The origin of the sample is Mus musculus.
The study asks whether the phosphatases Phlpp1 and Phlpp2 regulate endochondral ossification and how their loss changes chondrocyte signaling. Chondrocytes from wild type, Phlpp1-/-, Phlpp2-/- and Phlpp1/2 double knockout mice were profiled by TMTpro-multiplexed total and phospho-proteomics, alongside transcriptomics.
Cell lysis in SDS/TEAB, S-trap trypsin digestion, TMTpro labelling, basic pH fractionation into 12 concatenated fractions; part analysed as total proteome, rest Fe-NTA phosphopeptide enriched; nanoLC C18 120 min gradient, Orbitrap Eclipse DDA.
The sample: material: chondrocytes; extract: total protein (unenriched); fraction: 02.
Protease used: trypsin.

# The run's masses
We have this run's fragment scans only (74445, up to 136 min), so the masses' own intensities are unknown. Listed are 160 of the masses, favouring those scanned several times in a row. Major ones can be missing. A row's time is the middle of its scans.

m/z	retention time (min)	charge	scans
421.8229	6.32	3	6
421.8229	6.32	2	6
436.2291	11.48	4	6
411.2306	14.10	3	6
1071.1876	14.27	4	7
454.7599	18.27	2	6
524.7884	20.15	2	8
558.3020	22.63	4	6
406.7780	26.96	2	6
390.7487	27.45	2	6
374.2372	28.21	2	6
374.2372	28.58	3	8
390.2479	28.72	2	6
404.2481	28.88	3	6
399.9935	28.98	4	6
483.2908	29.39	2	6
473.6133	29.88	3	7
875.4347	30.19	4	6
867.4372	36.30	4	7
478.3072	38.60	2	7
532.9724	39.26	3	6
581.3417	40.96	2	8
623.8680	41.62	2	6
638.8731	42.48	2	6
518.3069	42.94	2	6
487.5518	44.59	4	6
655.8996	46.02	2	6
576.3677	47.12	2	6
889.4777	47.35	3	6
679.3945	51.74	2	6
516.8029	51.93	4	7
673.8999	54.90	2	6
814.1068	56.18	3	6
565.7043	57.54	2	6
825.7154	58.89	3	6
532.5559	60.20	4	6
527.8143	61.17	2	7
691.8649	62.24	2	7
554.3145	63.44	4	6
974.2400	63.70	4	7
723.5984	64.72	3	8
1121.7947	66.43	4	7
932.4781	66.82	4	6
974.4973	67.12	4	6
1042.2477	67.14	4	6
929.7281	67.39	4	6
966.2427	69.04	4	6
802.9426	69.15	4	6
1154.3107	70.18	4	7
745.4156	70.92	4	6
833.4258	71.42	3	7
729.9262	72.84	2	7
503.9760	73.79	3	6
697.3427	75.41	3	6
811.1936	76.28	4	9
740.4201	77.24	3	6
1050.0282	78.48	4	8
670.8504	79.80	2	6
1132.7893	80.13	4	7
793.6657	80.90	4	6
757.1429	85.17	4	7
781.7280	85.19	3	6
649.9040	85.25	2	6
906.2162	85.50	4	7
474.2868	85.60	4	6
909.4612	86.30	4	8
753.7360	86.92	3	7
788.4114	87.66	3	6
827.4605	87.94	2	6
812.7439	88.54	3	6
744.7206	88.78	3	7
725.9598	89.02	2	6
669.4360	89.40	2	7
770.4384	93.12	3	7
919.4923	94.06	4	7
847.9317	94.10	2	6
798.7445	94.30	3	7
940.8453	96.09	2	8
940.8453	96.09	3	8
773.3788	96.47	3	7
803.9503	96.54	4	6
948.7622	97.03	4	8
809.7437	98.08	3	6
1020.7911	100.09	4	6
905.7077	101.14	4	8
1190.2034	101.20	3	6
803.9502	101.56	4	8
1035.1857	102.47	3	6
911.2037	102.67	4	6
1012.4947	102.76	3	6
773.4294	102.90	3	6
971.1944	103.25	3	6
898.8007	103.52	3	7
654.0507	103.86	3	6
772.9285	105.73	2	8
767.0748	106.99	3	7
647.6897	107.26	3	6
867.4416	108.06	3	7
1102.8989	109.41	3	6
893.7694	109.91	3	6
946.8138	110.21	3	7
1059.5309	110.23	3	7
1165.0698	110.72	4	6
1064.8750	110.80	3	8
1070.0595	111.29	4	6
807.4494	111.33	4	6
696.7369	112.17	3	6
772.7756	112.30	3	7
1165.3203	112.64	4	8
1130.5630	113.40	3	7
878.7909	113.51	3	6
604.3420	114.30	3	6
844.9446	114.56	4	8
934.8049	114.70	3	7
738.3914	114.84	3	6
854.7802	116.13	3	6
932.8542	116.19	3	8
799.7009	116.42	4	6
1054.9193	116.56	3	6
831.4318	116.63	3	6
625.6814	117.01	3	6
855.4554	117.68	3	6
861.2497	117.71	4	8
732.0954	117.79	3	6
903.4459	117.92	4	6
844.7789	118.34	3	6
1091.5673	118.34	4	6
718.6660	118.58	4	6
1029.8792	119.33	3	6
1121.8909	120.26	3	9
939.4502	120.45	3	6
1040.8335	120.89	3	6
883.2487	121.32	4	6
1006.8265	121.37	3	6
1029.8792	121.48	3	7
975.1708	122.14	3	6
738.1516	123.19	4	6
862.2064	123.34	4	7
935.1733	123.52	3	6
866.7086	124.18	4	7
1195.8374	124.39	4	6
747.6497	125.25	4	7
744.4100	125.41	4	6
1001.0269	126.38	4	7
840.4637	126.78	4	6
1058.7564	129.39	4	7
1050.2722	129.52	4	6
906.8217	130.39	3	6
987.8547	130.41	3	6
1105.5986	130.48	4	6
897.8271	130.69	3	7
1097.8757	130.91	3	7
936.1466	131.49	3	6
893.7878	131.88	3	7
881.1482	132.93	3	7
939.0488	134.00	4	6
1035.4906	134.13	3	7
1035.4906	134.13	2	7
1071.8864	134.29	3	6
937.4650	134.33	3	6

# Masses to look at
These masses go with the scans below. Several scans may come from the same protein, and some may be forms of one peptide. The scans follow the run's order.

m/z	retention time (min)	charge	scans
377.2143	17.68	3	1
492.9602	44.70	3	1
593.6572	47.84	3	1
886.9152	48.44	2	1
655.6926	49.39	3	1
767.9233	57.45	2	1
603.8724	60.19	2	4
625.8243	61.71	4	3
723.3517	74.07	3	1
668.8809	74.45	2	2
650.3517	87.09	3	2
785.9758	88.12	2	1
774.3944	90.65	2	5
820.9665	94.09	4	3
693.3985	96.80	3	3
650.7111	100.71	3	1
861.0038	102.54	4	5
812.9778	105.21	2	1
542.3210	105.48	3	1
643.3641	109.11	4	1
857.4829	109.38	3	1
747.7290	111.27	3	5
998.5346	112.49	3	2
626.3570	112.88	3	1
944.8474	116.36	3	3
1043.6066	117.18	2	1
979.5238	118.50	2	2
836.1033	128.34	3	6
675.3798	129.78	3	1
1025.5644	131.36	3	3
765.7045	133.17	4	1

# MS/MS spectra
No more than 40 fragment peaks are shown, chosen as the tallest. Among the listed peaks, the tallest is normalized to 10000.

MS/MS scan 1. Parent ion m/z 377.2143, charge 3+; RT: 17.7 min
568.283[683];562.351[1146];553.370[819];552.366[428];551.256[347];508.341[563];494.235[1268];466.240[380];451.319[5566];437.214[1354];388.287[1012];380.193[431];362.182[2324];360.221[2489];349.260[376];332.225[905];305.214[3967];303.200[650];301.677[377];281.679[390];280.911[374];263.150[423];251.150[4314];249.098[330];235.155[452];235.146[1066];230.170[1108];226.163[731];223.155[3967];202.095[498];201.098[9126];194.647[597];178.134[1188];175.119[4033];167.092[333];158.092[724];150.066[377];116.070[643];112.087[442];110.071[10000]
Best match: HLEGGGQK[TMTpro]
Reliability: 99%
Could also be: none found
Fragment assignments: 451.319 -> y1, 226.163 -> y1^2, 251.150 -> b2, 380.193 -> b3, 437.214 -> b4, 494.235 -> b5, 551.256 -> b6, 562.351 -> y2-17, 281.679 -> y2-17^2, 362.182 -> b3-18, 223.155 -> a2, 466.240 -> a5, 110.071 -> immonium H, 305.214 -> whole tag

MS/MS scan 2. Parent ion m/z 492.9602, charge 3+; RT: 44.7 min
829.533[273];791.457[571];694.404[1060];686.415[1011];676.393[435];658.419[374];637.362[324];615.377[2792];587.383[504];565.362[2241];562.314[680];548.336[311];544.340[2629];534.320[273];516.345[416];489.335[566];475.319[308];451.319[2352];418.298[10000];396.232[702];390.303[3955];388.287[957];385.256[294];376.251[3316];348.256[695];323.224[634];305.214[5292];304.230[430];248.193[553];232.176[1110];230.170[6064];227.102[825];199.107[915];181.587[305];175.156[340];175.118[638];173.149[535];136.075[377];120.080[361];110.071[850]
Best match: [TMTpro]-APAAAPENK[TMTpro]
Reliability: 99%
Could also be: none found
Fragment assignments: 451.319 -> y1, 565.362 -> y2, 694.404 -> y3, 791.457 -> y4, 396.232 -> y4^2, 376.251 -> b1, 544.340 -> b3, 615.377 -> b4, 686.415 -> b5, 548.336 -> y2-17, 676.393 -> y3-18, 348.256 -> a1, 516.345 -> a3, 587.383 -> a4, 658.419 -> a5, 305.214 -> whole tag

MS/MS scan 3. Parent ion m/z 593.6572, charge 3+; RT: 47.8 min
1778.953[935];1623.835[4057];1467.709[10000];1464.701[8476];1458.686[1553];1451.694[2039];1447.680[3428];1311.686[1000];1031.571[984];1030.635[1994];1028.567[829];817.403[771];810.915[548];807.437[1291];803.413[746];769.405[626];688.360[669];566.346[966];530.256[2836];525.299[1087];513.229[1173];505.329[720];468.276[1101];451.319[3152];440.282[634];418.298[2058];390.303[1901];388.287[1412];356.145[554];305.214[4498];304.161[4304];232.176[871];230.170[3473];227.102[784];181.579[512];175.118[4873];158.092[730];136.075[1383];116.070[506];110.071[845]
Best match: [TMTpro]-YGYEK[TMTpro]PEER
Reliability: 99%
Could also be: none found
Fragment assignments: 175.118 -> y1, 304.161 -> y2, 530.256 -> y4, 1311.686 -> y8, 468.276 -> b1, 525.299 -> b2, 688.360 -> b3, 817.403 -> b4, 158.092 -> y1-17, 513.229 -> y4-17, 440.282 -> a1, 1778.953 -> precursor, 356.145 -> internal PEE, 136.075 -> immonium Y, 305.214 -> whole tag

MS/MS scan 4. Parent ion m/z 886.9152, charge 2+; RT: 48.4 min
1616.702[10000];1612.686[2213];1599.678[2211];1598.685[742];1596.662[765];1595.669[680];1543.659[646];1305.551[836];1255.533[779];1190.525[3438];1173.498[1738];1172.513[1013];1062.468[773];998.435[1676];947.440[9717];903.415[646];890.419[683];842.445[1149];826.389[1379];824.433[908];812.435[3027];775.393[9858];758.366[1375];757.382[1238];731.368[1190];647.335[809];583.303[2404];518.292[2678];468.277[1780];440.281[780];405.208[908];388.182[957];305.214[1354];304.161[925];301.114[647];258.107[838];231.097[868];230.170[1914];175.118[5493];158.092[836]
Best match: [TMTpro]-YDQDGDQELTER
Reliability: 99%
Could also be: none found
Fragment assignments: 175.118 -> y1, 304.161 -> y2, 405.208 -> y3, 518.292 -> y4, 647.335 -> y5, 775.393 -> y6, 890.419 -> y7, 947.440 -> y8, 1062.468 -> y9, 1190.525 -> y10, 1305.551 -> y11, 468.277 -> b1, 583.303 -> b2, 826.389 -> b4, 998.435 -> b6, 1255.533 -> b8, 158.092 -> y1-17, 388.182 -> y3-17, 757.382 -> y6-18, 758.366 -> y6-17, 1172.513 -> y10-18, 1173.498 -> y10-17, 440.281 -> a1, 231.097 -> internal TE, 258.107 -> internal QE, 301.114 -> internal QDG, 305.214 -> whole tag

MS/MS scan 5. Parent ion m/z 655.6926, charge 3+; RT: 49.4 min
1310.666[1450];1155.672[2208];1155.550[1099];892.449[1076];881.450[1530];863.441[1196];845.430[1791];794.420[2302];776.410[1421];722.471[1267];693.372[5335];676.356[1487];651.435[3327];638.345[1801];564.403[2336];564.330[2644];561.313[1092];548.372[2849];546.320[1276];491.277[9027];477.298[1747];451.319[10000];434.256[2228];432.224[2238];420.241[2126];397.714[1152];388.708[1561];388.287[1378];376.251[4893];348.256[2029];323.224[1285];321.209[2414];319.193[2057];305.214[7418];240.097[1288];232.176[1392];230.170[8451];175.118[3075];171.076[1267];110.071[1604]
Best match: [TMTpro]-ATSETSSSTSASLK[TMTpro]
Reliability: 99%
Could also be: none found
Fragment assignments: 451.319 -> y1, 564.403 -> y2, 651.435 -> y3, 722.471 -> y4, 376.251 -> b1, 477.298 -> b2, 564.330 -> b3, 693.372 -> b4, 794.420 -> b5, 881.450 -> b6, 546.320 -> b3-18, 776.410 -> b5-18, 863.441 -> b6-18, 348.256 -> a1, 305.214 -> whole tag

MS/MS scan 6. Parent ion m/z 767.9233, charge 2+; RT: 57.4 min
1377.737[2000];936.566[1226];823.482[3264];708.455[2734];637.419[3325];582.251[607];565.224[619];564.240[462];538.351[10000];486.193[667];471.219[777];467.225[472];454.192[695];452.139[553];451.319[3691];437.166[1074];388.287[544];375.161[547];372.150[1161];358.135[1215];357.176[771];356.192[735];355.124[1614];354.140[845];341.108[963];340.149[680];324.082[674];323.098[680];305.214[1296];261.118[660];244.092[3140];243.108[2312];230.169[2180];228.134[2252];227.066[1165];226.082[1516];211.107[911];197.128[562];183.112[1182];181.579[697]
Best match: LNQDQLDAVSK[TMTpro]
Reliability: 99%
Could also be: none found
Fragment assignments: 451.319 -> y1, 538.351 -> y2, 637.419 -> y3, 708.455 -> y4, 823.482 -> y5, 936.566 -> y6, 228.134 -> b2, 356.192 -> b3, 471.219 -> b4, 211.107 -> b2-17, 454.192 -> b4-17, 582.251 -> b5-17, 243.108 -> internal NQ, 244.092 -> internal QD, 357.176 -> internal DQL, 358.135 -> internal NQD, 372.150 -> internal QDQ, 486.193 -> internal NQDQ, 305.214 -> whole tag

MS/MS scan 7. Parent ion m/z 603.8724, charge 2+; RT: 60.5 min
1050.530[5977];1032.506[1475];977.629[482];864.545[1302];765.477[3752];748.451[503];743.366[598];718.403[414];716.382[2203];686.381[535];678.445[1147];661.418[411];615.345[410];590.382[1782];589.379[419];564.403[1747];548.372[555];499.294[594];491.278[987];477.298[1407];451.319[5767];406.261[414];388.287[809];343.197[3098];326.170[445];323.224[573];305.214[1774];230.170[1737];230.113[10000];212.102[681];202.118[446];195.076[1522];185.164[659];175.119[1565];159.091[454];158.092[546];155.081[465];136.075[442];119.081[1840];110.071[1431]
Best match: TQLVSNLK[TMTpro]
Reliability: 99%
Could also be: none found
Fragment assignments: 451.319 -> y1, 564.403 -> y2, 678.445 -> y3, 765.477 -> y4, 864.545 -> y5, 977.629 -> y6, 230.113 -> b2, 343.197 -> b3, 661.418 -> y3-17, 748.451 -> y4-17, 212.102 -> b2-18, 326.170 -> b3-17, 202.118 -> a2, 305.214 -> whole tag

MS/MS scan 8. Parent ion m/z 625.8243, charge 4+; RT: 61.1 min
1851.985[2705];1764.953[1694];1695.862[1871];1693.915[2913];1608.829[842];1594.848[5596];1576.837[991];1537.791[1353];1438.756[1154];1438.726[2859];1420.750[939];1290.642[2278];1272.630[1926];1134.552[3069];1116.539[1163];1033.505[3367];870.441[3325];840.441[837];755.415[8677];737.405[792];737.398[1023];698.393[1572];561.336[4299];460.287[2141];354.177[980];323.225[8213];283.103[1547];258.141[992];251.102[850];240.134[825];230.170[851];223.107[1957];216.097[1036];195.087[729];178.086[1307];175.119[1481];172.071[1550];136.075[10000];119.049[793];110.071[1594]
Best match: unassigned

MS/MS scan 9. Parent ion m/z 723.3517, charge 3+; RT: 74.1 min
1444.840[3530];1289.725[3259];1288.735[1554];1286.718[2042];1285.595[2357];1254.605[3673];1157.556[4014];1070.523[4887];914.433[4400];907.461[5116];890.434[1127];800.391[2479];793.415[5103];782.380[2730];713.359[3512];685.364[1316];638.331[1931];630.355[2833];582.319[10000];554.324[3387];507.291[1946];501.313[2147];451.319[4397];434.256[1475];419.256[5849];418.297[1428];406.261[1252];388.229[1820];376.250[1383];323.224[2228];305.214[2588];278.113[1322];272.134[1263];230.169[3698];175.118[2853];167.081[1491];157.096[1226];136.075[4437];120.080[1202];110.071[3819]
Best match: [TMTpro]-NYMSNPSYNYEIVNR
Reliability: 99%
Could also be: none found
Fragment assignments: 175.118 -> y1, 388.229 -> y3, 501.313 -> y4, 630.355 -> y5, 793.415 -> y6, 907.461 -> y7, 1070.523 -> y8, 1157.556 -> y9, 1254.605 -> y10, 419.256 -> b1, 582.319 -> b2, 713.359 -> b3, 800.391 -> b4, 914.433 -> b5, 272.134 -> y2-17, 890.434 -> y7-17, 782.380 -> b4-18, 554.324 -> a2, 685.364 -> a3, 278.113 -> internal YN, 136.075 -> immonium Y, 305.214 -> whole tag

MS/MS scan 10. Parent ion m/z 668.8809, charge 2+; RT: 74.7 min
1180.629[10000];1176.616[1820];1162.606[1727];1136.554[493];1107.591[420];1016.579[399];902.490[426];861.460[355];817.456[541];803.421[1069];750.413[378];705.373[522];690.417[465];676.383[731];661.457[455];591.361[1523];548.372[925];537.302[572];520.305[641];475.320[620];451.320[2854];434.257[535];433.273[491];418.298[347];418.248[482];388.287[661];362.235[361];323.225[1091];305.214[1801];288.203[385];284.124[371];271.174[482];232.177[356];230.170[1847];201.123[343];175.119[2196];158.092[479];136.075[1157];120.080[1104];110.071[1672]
Best match: [TMTpro]-GASPEGVFLR
Reliability: 99%
Could also be: none found
Fragment assignments: 175.119 -> y1, 288.203 -> y2, 591.361 -> y5, 817.456 -> y7, 362.235 -> b1, 433.273 -> b2, 520.305 -> b3, 803.421 -> b6, 902.490 -> b7, 158.092 -> y1-17, 271.174 -> y2-17, 418.248 -> y3-17, 284.124 -> internal PEG, 120.080 -> immonium F, 305.214 -> whole tag

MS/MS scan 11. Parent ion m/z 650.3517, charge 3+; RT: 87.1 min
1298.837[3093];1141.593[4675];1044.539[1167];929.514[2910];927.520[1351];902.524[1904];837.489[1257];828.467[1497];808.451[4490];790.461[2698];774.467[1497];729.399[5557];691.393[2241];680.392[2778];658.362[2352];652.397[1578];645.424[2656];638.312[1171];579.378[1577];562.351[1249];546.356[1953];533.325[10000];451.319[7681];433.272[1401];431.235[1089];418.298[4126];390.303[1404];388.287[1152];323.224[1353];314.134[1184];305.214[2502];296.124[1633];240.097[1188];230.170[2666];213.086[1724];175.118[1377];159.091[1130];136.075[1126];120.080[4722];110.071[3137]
Best match: [TMTpro]-LDFQPDTVANIQQR
Reliability: 99%
Could also be: none found
Fragment assignments: 175.118 -> y1, 431.235 -> y3, 658.362 -> y5, 729.399 -> y6, 828.467 -> y7, 929.514 -> y8, 1044.539 -> y9, 1141.593 -> y10, 418.298 -> b1, 533.325 -> b2, 680.392 -> b3, 808.451 -> b4, 390.303 -> a1, 652.397 -> a3, 213.086 -> internal PD, 296.124 -> internal PDT-18, 314.134 -> internal PDT, 120.080 -> immonium F, 305.214 -> whole tag

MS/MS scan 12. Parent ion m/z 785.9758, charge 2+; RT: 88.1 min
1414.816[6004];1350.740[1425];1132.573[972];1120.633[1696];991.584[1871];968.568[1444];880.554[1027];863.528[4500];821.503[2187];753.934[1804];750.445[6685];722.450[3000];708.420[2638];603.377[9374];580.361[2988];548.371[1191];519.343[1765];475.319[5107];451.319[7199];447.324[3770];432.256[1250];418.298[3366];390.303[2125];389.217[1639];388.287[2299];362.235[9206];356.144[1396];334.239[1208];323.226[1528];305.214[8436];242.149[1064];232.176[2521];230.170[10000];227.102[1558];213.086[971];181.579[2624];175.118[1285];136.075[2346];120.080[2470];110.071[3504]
Best match: [TMTpro]-GIQFLQEK[TMTpro]
Reliability: 99%
Could also be: none found
Fragment assignments: 451.319 -> y1, 580.361 -> y2, 708.420 -> y3, 821.503 -> y4, 968.568 -> y5, 362.235 -> b1, 475.319 -> b2, 603.377 -> b3, 750.445 -> b4, 863.528 -> b5, 991.584 -> b6, 1120.633 -> b7, 334.239 -> a1, 447.324 -> a2, 722.450 -> a4, 242.149 -> internal IQ, 389.217 -> internal IQF, 120.080 -> immonium F, 305.214 -> whole tag

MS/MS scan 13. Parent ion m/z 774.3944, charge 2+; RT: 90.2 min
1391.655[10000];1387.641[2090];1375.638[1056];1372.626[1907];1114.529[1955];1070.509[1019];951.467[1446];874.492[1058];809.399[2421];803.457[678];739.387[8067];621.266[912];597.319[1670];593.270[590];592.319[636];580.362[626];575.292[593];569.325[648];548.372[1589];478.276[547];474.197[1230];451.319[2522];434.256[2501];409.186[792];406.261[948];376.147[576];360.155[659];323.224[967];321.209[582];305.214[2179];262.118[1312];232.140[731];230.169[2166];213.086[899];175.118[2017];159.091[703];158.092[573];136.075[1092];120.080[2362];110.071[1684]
Best match: [TMTpro]-EYPDFNFVGR
Reliability: 99%
Could also be: none found
Fragment assignments: 175.118 -> y1, 232.140 -> y2, 478.276 -> y4, 592.319 -> y5, 739.387 -> y6, 951.467 -> y8, 1114.529 -> y9, 434.256 -> b1, 597.319 -> b2, 809.399 -> b4, 1070.509 -> b6, 158.092 -> y1-17, 575.292 -> y5-17, 406.261 -> a1, 569.325 -> a2, 213.086 -> internal PD, 262.118 -> internal FN, 360.155 -> internal PDF, 376.147 -> internal YPD, 409.186 -> internal FNF, 474.197 -> internal PDFN, 621.266 -> internal PDFNF, 120.080 -> immonium F, 136.075 -> immonium Y, 305.214 -> whole tag

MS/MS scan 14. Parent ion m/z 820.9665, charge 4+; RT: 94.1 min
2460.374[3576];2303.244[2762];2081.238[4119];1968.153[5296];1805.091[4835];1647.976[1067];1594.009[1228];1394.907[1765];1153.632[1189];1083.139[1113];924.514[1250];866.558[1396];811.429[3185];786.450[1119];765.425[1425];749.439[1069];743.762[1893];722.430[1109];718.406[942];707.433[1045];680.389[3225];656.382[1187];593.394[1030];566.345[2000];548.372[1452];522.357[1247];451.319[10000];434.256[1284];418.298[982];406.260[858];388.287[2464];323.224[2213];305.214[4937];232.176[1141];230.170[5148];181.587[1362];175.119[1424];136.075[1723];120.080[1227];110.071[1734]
Best match: [TMTpro]-EK[TMTpro]PK[TMTpro]PTPDYLM[Oxidation]QLMNDK[TMTpro]
Reliability: 99%
Could also be: none found
Fragment assignments: 451.319 -> y1, 566.345 -> y2, 680.389 -> y3, 811.429 -> y4, 924.514 -> y5, 434.256 -> b1, 866.558 -> b2, 1594.009 -> b6, 743.762 -> b11^3, 786.450 -> b12^3, 406.260 -> a1, 136.075 -> immonium Y, 305.214 -> whole tag

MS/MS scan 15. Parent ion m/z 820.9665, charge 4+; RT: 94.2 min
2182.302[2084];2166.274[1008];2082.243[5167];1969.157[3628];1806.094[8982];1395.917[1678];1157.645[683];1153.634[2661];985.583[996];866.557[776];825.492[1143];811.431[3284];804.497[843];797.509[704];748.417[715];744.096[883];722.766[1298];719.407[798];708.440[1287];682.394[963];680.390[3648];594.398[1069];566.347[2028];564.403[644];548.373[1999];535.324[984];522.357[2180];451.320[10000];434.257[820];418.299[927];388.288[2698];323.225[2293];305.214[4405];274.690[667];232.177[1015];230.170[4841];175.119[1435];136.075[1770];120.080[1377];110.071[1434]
Same precursor as scan 14 and at about the same time. Shared peaks include that scan's b1, b2, y1, y2, y3 and y4.
Best match: [TMTpro]-EK[TMTpro]PK[TMTpro]PTPDYLM[Oxidation]QLMNDK[TMTpro]
Reliability: 98%
Could also be: none found
Fragment assignments: 451.320 -> y1, 566.347 -> y2, 680.390 -> y3, 811.431 -> y4, 434.257 -> b1, 866.557 -> b2, 1395.917 -> b4, 797.509 -> b6^2, 1806.094 -> b8, 1969.157 -> b9, 2082.243 -> b10, 136.075 -> immonium Y, 305.214 -> whole tag

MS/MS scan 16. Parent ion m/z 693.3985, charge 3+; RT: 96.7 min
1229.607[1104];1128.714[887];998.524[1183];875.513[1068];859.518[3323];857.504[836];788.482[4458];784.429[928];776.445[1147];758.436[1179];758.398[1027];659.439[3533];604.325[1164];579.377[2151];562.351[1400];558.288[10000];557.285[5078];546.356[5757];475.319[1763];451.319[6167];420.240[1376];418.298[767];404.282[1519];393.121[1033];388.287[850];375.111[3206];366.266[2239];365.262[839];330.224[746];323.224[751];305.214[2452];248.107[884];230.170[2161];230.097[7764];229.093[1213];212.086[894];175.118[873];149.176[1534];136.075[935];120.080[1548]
Best match: [TMTpro]-LEAGTVFINTYNK[TMTpro]
Reliability: 90%
Could also be: none found
Fragment assignments: 451.319 -> y1, 418.298 -> b1, 776.445 -> b5, 875.513 -> b6, 758.436 -> b5-18, 857.504 -> b6-18, 120.080 -> immonium F, 136.075 -> immonium Y, 305.214 -> whole tag

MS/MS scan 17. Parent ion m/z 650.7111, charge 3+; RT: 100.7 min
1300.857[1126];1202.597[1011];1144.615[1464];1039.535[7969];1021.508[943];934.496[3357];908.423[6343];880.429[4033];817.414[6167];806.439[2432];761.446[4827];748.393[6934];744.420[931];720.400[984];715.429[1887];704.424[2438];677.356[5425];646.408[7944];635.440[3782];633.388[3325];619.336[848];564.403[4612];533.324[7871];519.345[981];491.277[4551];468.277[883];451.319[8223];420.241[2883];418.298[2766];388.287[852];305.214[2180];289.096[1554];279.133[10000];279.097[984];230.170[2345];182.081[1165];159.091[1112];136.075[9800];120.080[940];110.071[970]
Best match: [TMTpro]-LTNAGYDYLALK[TMTpro]
Reliability: 99%
Could also be: none found
Fragment assignments: 451.319 -> y1, 564.403 -> y2, 635.440 -> y3, 418.298 -> b1, 519.345 -> b2, 633.388 -> b3, 704.424 -> b4, 761.446 -> b5, 1039.535 -> b7, 1202.597 -> b8, 744.420 -> b5-17, 136.075 -> immonium Y, 305.214 -> whole tag

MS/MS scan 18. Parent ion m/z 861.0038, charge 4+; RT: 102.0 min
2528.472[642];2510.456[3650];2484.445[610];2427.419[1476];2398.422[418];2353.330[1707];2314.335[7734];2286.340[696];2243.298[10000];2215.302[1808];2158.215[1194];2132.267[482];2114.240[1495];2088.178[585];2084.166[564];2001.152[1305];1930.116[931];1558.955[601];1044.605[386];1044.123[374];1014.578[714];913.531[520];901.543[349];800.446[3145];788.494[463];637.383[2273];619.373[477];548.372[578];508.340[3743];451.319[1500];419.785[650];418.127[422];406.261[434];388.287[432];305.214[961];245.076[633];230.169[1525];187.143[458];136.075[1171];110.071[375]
Best match: [TMTpro]-TK[TMTpro]PVTGNLRPEEALQALTIYEGK[TMTpro]
Reliability: 99%
Could also be: none found
Fragment assignments: 451.319 -> y1, 508.340 -> y2, 637.383 -> y3, 800.446 -> y4, 913.531 -> y5, 1014.578 -> y6, 406.261 -> b1, 419.785 -> b2^2, 788.494 -> b9^2, 901.543 -> b11^2, 2243.298 -> b15, 2314.335 -> b16, 2427.419 -> b17, 2528.472 -> b18, 619.373 -> y3-18, 1558.955 -> b9-17, 2510.456 -> b18-18, 2215.302 -> a15, 2286.340 -> a16, 136.075 -> immonium Y, 305.214 -> whole tag

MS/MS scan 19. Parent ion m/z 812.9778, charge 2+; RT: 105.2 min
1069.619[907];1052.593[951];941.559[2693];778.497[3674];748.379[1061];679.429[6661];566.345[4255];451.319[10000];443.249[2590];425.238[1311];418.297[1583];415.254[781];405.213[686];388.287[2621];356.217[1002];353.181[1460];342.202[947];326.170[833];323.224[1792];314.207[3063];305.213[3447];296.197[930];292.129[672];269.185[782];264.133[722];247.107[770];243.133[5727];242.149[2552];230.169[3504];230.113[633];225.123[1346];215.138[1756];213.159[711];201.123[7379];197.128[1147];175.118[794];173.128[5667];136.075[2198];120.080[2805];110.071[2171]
Best match: TVLELQYVLDK[TMTpro]
Reliability: 99%
Could also be: none found
Fragment assignments: 451.319 -> y1, 566.345 -> y2, 679.429 -> y3, 778.497 -> y4, 941.559 -> y5, 1069.619 -> y6, 201.123 -> b2, 314.207 -> b3, 443.249 -> b4, 1052.593 -> y6-17, 296.197 -> b3-18, 425.238 -> b4-18, 173.128 -> a2, 415.254 -> a4, 213.159 -> internal VL, 215.138 -> internal LE-28, 225.123 -> internal LE-18, 242.149 -> internal LQ, 243.133 -> internal LE, 264.133 -> internal QY-28, 292.129 -> internal QY, 342.202 -> internal VLE, 356.217 -> internal LEL, 405.213 -> internal LQY, 136.075 -> immonium Y, 305.213 -> whole tag

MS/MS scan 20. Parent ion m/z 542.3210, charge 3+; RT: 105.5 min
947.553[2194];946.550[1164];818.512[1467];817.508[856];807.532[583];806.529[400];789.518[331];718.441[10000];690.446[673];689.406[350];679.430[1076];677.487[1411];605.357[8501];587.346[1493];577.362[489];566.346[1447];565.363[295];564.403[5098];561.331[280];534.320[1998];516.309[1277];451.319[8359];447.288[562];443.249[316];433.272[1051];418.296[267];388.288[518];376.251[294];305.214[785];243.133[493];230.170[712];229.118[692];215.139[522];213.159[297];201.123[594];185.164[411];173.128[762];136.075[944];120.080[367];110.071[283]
The same neutral mass as scan 19, at another charge and at about the same time. Shared peaks include scan 19's b2, b4, y1, y2 and y3.
Best match: TVLELQYVLDK[TMTpro]
Reliability: 99%
Could also be: none found
Fragment assignments: 451.319 -> y1, 566.346 -> y2, 679.430 -> y3, 201.123 -> b2, 443.249 -> b4, 173.128 -> a2, 136.075 -> immonium Y, 305.214 -> whole tag

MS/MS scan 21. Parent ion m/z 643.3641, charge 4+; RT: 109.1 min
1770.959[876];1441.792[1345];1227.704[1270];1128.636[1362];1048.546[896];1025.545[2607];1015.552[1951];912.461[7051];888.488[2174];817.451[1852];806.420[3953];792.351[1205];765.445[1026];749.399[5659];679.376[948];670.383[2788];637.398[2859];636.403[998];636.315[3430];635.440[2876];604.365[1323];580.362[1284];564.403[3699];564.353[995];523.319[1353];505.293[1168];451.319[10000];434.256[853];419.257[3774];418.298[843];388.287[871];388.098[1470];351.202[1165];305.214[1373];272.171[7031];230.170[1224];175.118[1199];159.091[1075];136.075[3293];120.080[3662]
Best match: [TMTpro]-ESDIYIVANEAGQQLALK[TMTpro]
Reliability: 90%
Could also be: none found
Fragment assignments: 451.319 -> y1, 564.403 -> y2, 635.440 -> y3, 434.256 -> b1, 636.315 -> b3, 749.399 -> b4, 912.461 -> b5, 1025.545 -> b6, 136.075 -> immonium Y, 305.214 -> whole tag
Further peaks fit a co-eluting peptide: [TMTpro]-NPPGFAFVEFEDPR, charge 3, m/z 642.66; its peaks: 175.118 -> y1, 272.171 -> y2, 670.383 -> b4, 792.351 -> y6, 817.451 -> b5, 888.488 -> b6

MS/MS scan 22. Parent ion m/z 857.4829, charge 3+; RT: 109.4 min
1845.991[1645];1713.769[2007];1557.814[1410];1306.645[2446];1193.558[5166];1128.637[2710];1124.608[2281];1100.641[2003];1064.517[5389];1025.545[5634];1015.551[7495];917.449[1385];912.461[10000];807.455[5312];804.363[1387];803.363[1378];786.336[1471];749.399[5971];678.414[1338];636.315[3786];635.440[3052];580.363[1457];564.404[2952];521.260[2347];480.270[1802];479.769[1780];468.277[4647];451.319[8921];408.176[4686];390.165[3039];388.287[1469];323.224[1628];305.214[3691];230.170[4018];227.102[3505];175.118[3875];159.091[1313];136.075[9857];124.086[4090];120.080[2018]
Same neutral mass as scan 21, in a different charge state and at about the same time. The peaks in common include scan 21's b3, b4, b5, b6, y1, y2 and y3.
Best match: [TMTpro]-ESDIYIVANEAGQQLALK[TMTpro]
Reliability: 90%
Could also be: none found
Fragment assignments: 451.319 -> y1, 564.404 -> y2, 635.440 -> y3, 636.315 -> b3, 749.399 -> b4, 912.461 -> b5, 1025.545 -> b6, 1124.608 -> b7, 136.075 -> immonium Y, 305.214 -> whole tag

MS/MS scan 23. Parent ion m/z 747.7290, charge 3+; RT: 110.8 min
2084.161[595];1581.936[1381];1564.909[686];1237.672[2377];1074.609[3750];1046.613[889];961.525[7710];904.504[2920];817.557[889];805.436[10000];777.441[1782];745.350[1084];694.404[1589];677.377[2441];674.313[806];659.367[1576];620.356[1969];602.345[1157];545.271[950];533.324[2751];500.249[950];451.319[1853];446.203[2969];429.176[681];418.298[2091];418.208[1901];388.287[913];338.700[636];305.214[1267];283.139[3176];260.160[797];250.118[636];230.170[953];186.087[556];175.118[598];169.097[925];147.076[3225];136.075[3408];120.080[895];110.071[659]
Best match: [TMTpro]-LDSGQVGLYPANYVEAIQ
Reliability: 99%
Could also be: none found
Fragment assignments: 147.076 -> y1, 260.160 -> y2, 418.298 -> b1, 533.324 -> b2, 620.356 -> b3, 677.377 -> b4, 805.436 -> b5, 904.504 -> b6, 961.525 -> b7, 1074.609 -> b8, 1237.672 -> b9, 602.345 -> b3-18, 659.367 -> b4-18, 777.441 -> a5, 1046.613 -> a8, 169.097 -> internal PA, 186.087 -> internal GQ, 283.139 -> internal PAN, 446.203 -> internal YPAN, 545.271 -> internal PANYV, 674.313 -> internal PANYVE, 136.075 -> immonium Y, 305.214 -> whole tag

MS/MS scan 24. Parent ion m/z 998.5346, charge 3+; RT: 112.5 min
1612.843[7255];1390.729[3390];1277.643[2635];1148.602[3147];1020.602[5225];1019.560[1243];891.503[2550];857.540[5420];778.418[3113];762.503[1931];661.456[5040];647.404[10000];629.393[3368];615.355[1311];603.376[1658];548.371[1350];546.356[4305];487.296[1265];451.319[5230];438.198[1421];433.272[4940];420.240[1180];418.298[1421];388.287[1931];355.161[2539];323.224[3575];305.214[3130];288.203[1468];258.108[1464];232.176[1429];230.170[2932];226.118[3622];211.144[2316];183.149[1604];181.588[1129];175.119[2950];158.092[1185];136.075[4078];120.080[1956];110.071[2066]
Best match: [TMTpro]-QLTPLYPQETQLEEQLYQQALR
Reliability: 99%
Could also be: none found
Fragment assignments: 175.119 -> y1, 288.203 -> y2, 487.296 -> y4, 615.355 -> y5, 778.418 -> y6, 891.503 -> y7, 1019.560 -> y8, 1148.602 -> y9, 1277.643 -> y10, 1390.729 -> y11, 433.272 -> b1, 546.356 -> b2, 647.404 -> b3, 857.540 -> b5, 1020.602 -> b6, 158.092 -> y1-17, 629.393 -> b3-18, 183.149 -> internal PL-28, 211.144 -> internal PL, 226.118 -> internal PQ, 258.108 -> internal QE, 355.161 -> internal PQE, 136.075 -> immonium Y, 305.214 -> whole tag

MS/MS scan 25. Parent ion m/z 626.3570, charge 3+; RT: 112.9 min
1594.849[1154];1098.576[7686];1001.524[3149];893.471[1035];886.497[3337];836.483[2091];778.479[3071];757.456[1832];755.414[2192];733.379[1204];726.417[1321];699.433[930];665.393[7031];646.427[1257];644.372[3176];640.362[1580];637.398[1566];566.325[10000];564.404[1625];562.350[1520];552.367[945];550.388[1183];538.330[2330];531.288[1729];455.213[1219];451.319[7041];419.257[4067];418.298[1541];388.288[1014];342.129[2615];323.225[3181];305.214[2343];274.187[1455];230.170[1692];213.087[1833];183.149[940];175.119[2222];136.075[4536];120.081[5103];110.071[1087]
Best match: [TMTpro]-NFVLPDEIIQEVR selected as M+1
Reliability: 99%
Could also be: none found
Fragment assignments: 175.119 -> y1, 274.187 -> y2, 531.288 -> y4, 644.372 -> y5, 757.456 -> y6, 886.497 -> y7, 1001.524 -> y8, 1098.576 -> y9, 419.257 -> b1, 566.325 -> b2, 665.393 -> b3, 778.479 -> b4, 538.330 -> a2, 637.398 -> a3, 213.087 -> internal PD, 342.129 -> internal PDE, 455.213 -> internal LPDE, 120.081 -> immonium F, 305.214 -> whole tag

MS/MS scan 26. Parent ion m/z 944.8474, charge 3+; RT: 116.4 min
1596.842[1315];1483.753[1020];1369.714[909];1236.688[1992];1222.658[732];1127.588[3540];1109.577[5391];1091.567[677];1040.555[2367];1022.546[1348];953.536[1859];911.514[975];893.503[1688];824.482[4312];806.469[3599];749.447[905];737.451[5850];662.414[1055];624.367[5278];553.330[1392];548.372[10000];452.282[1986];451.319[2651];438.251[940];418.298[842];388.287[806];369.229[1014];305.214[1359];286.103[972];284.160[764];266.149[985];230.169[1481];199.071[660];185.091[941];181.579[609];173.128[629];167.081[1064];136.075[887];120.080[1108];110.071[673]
Best match: [TMTpro]-FTALSSESIENLPSVFGSNPK[TMTpro]
Reliability: 99%
Could also be: none found
Fragment assignments: 451.319 -> y1, 548.372 -> y2, 662.414 -> y3, 749.447 -> y4, 806.469 -> y5, 953.536 -> y6, 1236.688 -> y9, 452.282 -> b1, 553.330 -> b2, 624.367 -> b3, 737.451 -> b4, 824.482 -> b5, 911.514 -> b6, 1040.555 -> b7, 1127.588 -> b8, 1369.714 -> b10, 1483.753 -> b11, 1596.842 -> b12, 893.503 -> b6-18, 1022.546 -> b7-18, 1109.577 -> b8-18, 1222.658 -> b9-18, 167.081 -> internal PS-18, 185.091 -> internal PS, 266.149 -> internal PSV-18, 284.160 -> internal PSV, 120.080 -> immonium F, 305.214 -> whole tag

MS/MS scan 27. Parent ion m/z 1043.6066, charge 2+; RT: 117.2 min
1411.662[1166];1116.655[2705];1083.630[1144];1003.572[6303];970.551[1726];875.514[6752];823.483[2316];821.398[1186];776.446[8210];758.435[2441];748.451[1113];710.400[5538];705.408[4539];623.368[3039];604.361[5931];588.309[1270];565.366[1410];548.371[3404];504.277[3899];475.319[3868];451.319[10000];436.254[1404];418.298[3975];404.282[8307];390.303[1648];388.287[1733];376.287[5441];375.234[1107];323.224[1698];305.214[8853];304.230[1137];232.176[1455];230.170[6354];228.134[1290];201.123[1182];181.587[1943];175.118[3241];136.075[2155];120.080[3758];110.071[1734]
Best match: [TMTpro]-VAETAVQLFISGDK[TMTpro]
Reliability: 99%
Could also be: none found
Fragment assignments: 451.319 -> y1, 623.368 -> y3, 710.400 -> y4, 823.483 -> y5, 970.551 -> y6, 1083.630 -> y7, 404.282 -> b1, 475.319 -> b2, 604.361 -> b3, 705.408 -> b4, 776.446 -> b5, 875.514 -> b6, 1003.572 -> b7, 1116.655 -> b8, 758.435 -> b5-18, 376.287 -> a1, 748.451 -> a5, 201.123 -> internal IS, 228.134 -> internal VQ, 120.080 -> immonium F, 305.214 -> whole tag

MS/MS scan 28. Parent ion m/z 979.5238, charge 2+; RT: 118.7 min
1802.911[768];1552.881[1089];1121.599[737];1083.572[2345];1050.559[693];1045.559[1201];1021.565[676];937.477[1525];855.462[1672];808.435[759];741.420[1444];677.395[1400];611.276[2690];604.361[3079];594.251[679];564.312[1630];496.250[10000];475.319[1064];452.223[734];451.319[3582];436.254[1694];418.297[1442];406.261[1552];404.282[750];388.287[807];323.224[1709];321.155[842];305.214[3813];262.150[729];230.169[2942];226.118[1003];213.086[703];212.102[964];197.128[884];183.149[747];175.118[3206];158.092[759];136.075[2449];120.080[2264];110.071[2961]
Best match: [TMTpro]-MQLMELAILN[Deamidated]GTYR
Reliability: 99%
Could also be: none found
Fragment assignments: 175.118 -> y1, 496.250 -> y4, 611.276 -> y5, 1021.565 -> y9, 436.254 -> b1, 564.312 -> b2, 677.395 -> b3, 808.435 -> b4, 937.477 -> b5, 1050.559 -> b6, 1121.599 -> b7, 158.092 -> y1-17, 321.155 -> y2-17, 594.251 -> y5-17, 136.075 -> immonium Y, 305.214 -> whole tag

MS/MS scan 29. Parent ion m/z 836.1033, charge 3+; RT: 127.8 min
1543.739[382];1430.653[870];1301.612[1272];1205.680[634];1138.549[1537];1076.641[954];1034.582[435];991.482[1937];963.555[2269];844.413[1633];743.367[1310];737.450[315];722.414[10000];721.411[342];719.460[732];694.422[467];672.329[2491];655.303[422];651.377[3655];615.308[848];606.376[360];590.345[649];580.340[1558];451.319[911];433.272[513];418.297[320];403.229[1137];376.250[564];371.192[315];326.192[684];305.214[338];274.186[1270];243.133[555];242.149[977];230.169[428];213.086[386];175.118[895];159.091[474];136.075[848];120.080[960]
Best match: [TMTpro]-AGFAALQLEYFFTAGPDEVR
Reliability: 99%
Could also be: none found
Fragment assignments: 175.118 -> y1, 274.186 -> y2, 403.229 -> y3, 615.308 -> y5, 672.329 -> y6, 743.367 -> y7, 844.413 -> y8, 991.482 -> y9, 1138.549 -> y10, 1301.612 -> y11, 1430.653 -> y12, 1543.739 -> y13, 376.250 -> b1, 433.272 -> b2, 580.340 -> b3, 651.377 -> b4, 722.414 -> b5, 963.555 -> b7, 1076.641 -> b8, 1205.680 -> b9, 655.303 -> y6-17, 694.422 -> a5, 213.086 -> internal PD, 242.149 -> internal LQ, 243.133 -> internal LE, 371.192 -> internal QLE, 120.080 -> immonium F, 136.075 -> immonium Y, 305.214 -> whole tag

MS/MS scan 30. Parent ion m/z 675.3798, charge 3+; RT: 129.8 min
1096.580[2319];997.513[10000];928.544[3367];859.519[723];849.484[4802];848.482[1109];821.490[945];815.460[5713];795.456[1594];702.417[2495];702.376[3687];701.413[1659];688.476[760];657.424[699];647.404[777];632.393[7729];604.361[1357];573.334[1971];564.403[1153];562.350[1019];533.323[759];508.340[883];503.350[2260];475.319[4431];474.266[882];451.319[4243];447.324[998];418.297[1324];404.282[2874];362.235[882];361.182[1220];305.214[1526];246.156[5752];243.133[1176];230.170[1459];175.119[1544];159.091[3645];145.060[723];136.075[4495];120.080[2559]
Best match: [TMTpro]-VVEYSDVILEVLDAR
Reliability: 99%
Could also be: none found
Fragment assignments: 175.119 -> y1, 246.156 -> y2, 361.182 -> y3, 474.266 -> y4, 573.334 -> y5, 702.376 -> y6, 815.460 -> y7, 928.544 -> y8, 404.282 -> b1, 503.350 -> b2, 632.393 -> b3, 795.456 -> b4, 997.513 -> b6, 1096.580 -> b7, 243.133 -> internal LE, 136.075 -> immonium Y, 305.214 -> whole tag

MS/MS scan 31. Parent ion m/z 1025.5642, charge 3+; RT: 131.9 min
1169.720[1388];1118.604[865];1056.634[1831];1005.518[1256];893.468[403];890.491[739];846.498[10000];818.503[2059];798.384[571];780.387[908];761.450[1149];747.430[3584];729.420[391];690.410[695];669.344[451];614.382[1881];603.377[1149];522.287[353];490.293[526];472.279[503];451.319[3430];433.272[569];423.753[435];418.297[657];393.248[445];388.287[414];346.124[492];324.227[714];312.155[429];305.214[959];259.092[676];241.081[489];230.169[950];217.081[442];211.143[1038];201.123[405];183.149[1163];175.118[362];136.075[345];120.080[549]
Best match: [TMTpro]-QGLSGVPILSEEELSLLDEFYK[TMTpro]
Reliability: 99%
Could also be: none found
Fragment assignments: 451.319 -> y1, 614.382 -> y2, 761.450 -> y3, 890.491 -> y4, 1005.518 -> y5, 1118.604 -> y6, 433.272 -> b1, 490.293 -> b2, 603.377 -> b3, 690.410 -> b4, 747.430 -> b5, 846.498 -> b6, 1056.634 -> b8, 1169.720 -> b9, 472.279 -> b2-18, 729.420 -> b5-18, 818.503 -> a6, 183.149 -> internal PI-28, 201.123 -> internal LS, 211.143 -> internal PI, 217.081 -> internal SE, 241.081 -> internal EE-18, 259.092 -> internal EE, 324.227 -> internal PIL, 346.124 -> internal SEE, 669.344 -> internal PILSEE, 120.080 -> immonium F, 136.075 -> immonium Y, 305.214 -> whole tag

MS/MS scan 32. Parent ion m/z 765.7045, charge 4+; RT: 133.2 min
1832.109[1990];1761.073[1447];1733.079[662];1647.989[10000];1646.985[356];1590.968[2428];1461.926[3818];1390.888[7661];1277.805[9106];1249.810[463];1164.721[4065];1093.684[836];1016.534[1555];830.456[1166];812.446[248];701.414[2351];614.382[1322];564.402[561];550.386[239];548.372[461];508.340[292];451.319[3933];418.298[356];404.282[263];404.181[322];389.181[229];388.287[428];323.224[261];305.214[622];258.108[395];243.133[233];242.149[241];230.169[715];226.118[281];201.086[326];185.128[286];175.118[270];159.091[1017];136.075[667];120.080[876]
Best match: [TMTpro]-K[TMTpro]EVQALIAEGIALVWESYK[TMTpro]
Reliability: 99%
Could also be: none found
Fragment assignments: 451.319 -> y1, 614.382 -> y2, 701.414 -> y3, 830.456 -> y4, 1016.534 -> y5, 1093.684 -> b4, 1164.721 -> b5, 1277.805 -> b6, 1390.888 -> b7, 1461.926 -> b8, 1590.968 -> b9, 1647.989 -> b10, 1761.073 -> b11, 1832.109 -> b12, 812.446 -> y4-18, 1249.810 -> a6, 1733.079 -> a11, 185.128 -> internal AL, 201.086 -> internal AE, 242.149 -> internal GIA, 258.108 -> internal AEG, 136.075 -> immonium Y, 159.091 -> immonium W, 305.214 -> whole tag

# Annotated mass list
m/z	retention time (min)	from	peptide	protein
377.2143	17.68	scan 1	HLEGGGQK[TMTpro]	Gbf1
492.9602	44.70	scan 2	[TMTpro]-APAAAPENK[TMTpro]	Kiaa1549
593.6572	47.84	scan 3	[TMTpro]-YGYEK[TMTpro]PEER	Ube2g1
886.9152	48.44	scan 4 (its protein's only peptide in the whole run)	[TMTpro]-YDQDGDQELTER	Pkd2 (rests on one peptide)
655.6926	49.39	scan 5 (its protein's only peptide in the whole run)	[TMTpro]-ATSETSSSTSASLK[TMTpro]	Ints12 (rests on one peptide)
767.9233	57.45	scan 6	LNQDQLDAVSK[TMTpro]	Caprin1
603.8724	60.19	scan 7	TQLVSNLK[TMTpro]	Got2
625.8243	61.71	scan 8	unknown	-
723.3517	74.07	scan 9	[TMTpro]-NYMSNPSYNYEIVNR	Dync1h1
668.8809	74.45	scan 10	[TMTpro]-GASPEGVFLR	Gbf1
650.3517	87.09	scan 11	[TMTpro]-LDFQPDTVANIQQR	Kiaa1549
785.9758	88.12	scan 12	[TMTpro]-GIQFLQEK[TMTpro]	Gbf1
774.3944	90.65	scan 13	[TMTpro]-EYPDFNFVGR	Qki
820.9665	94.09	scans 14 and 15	[TMTpro]-EK[TMTpro]PK[TMTpro]PTPDYLM[Oxidation]QLMNDK[TMTpro]	Qki
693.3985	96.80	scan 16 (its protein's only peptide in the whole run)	[TMTpro]-LEAGTVFINTYNK[TMTpro]	Aldh1l2 (rests on one peptide)
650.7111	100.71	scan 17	[TMTpro]-LTNAGYDYLALK[TMTpro]	Riok2
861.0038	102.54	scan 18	[TMTpro]-TK[TMTpro]PVTGNLRPEEALQALTIYEGK[TMTpro]	Dync1h1
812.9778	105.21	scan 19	TVLELQYVLDK[TMTpro]	Caprin1
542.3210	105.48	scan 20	TVLELQYVLDK[TMTpro]	Caprin1
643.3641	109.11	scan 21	[TMTpro]-ESDIYIVANEAGQQLALK[TMTpro]	Riok2
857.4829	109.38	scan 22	[TMTpro]-ESDIYIVANEAGQQLALK[TMTpro]	Riok2
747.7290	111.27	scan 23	[TMTpro]-LDSGQVGLYPANYVEAIQ	Pacsin2
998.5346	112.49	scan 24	[TMTpro]-QLTPLYPQETQLEEQLYQQALR	Sars2
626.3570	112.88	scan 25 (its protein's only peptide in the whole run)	[TMTpro]-NFVLPDEIIQEVR selected as M+1	Mrgbp (rests on one peptide)
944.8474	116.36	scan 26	[TMTpro]-FTALSSESIENLPSVFGSNPK[TMTpro]	Gbf1
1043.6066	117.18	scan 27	[TMTpro]-VAETAVQLFISGDK[TMTpro]	Etf1
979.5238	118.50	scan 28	[TMTpro]-MQLMELAILN[Deamidated]GTYR	Qki
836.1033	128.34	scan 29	[TMTpro]-AGFAALQLEYFFTAGPDEVR	Ola1
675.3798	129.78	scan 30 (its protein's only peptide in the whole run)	[TMTpro]-VVEYSDVILEVLDAR	Gnl3l (rests on one peptide)
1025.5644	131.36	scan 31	[TMTpro]-QGLSGVPILSEEELSLLDEFYK[TMTpro]	Caprin1
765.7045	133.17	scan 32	[TMTpro]-K[TMTpro]EVQALIAEGIALVWESYK[TMTpro]	Dync1h1

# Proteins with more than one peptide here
- Scans 1, 10, 12 and 26: 4 peptides of Golgi-specific brefeldin A-resistance guanine nucleotide exchange factor 1 (Gbf1, Q6DFZ1). These scans cover residues 717-724, 907-916, 984-1004 and 1524-1531 of its 1861 residues.
- Scans 2 and 11: 2 peptides of UPF0606 protein KIAA1549 (Kiaa1549, Q68FD9). These scans cover residues 1318-1331 and 1422-1430 of its 1940 residues.
- Scans 6, 19, 20 and 31: 3 peptides of Caprin-1 (Caprin1, Q60865). These scans cover residues 86-96, 146-156 and 168-189 of its 707 residues.
- Scans 9, 18 and 32: 3 peptides of Cytoplasmic dynein 1 heavy chain 1 (Dync1h1, Q9JHU4). These scans cover residues 808-826, 1262-1284 and 3368-3382 of its 4644 residues.
- Scans 13, 14, 15 and 28: 3 peptides of KH domain-containing RNA-binding protein QKI (Qki, Q9QYS9). These scans cover residues 9-25, 92-101 and 192-205 of its 341 residues.
- Scans 17, 21 and 22: 2 peptides of Serine/threonine-protein kinase RIO2 (Riok2, Q9CQS5). These scans cover residues 75-86 and 106-123 of its 547 residues.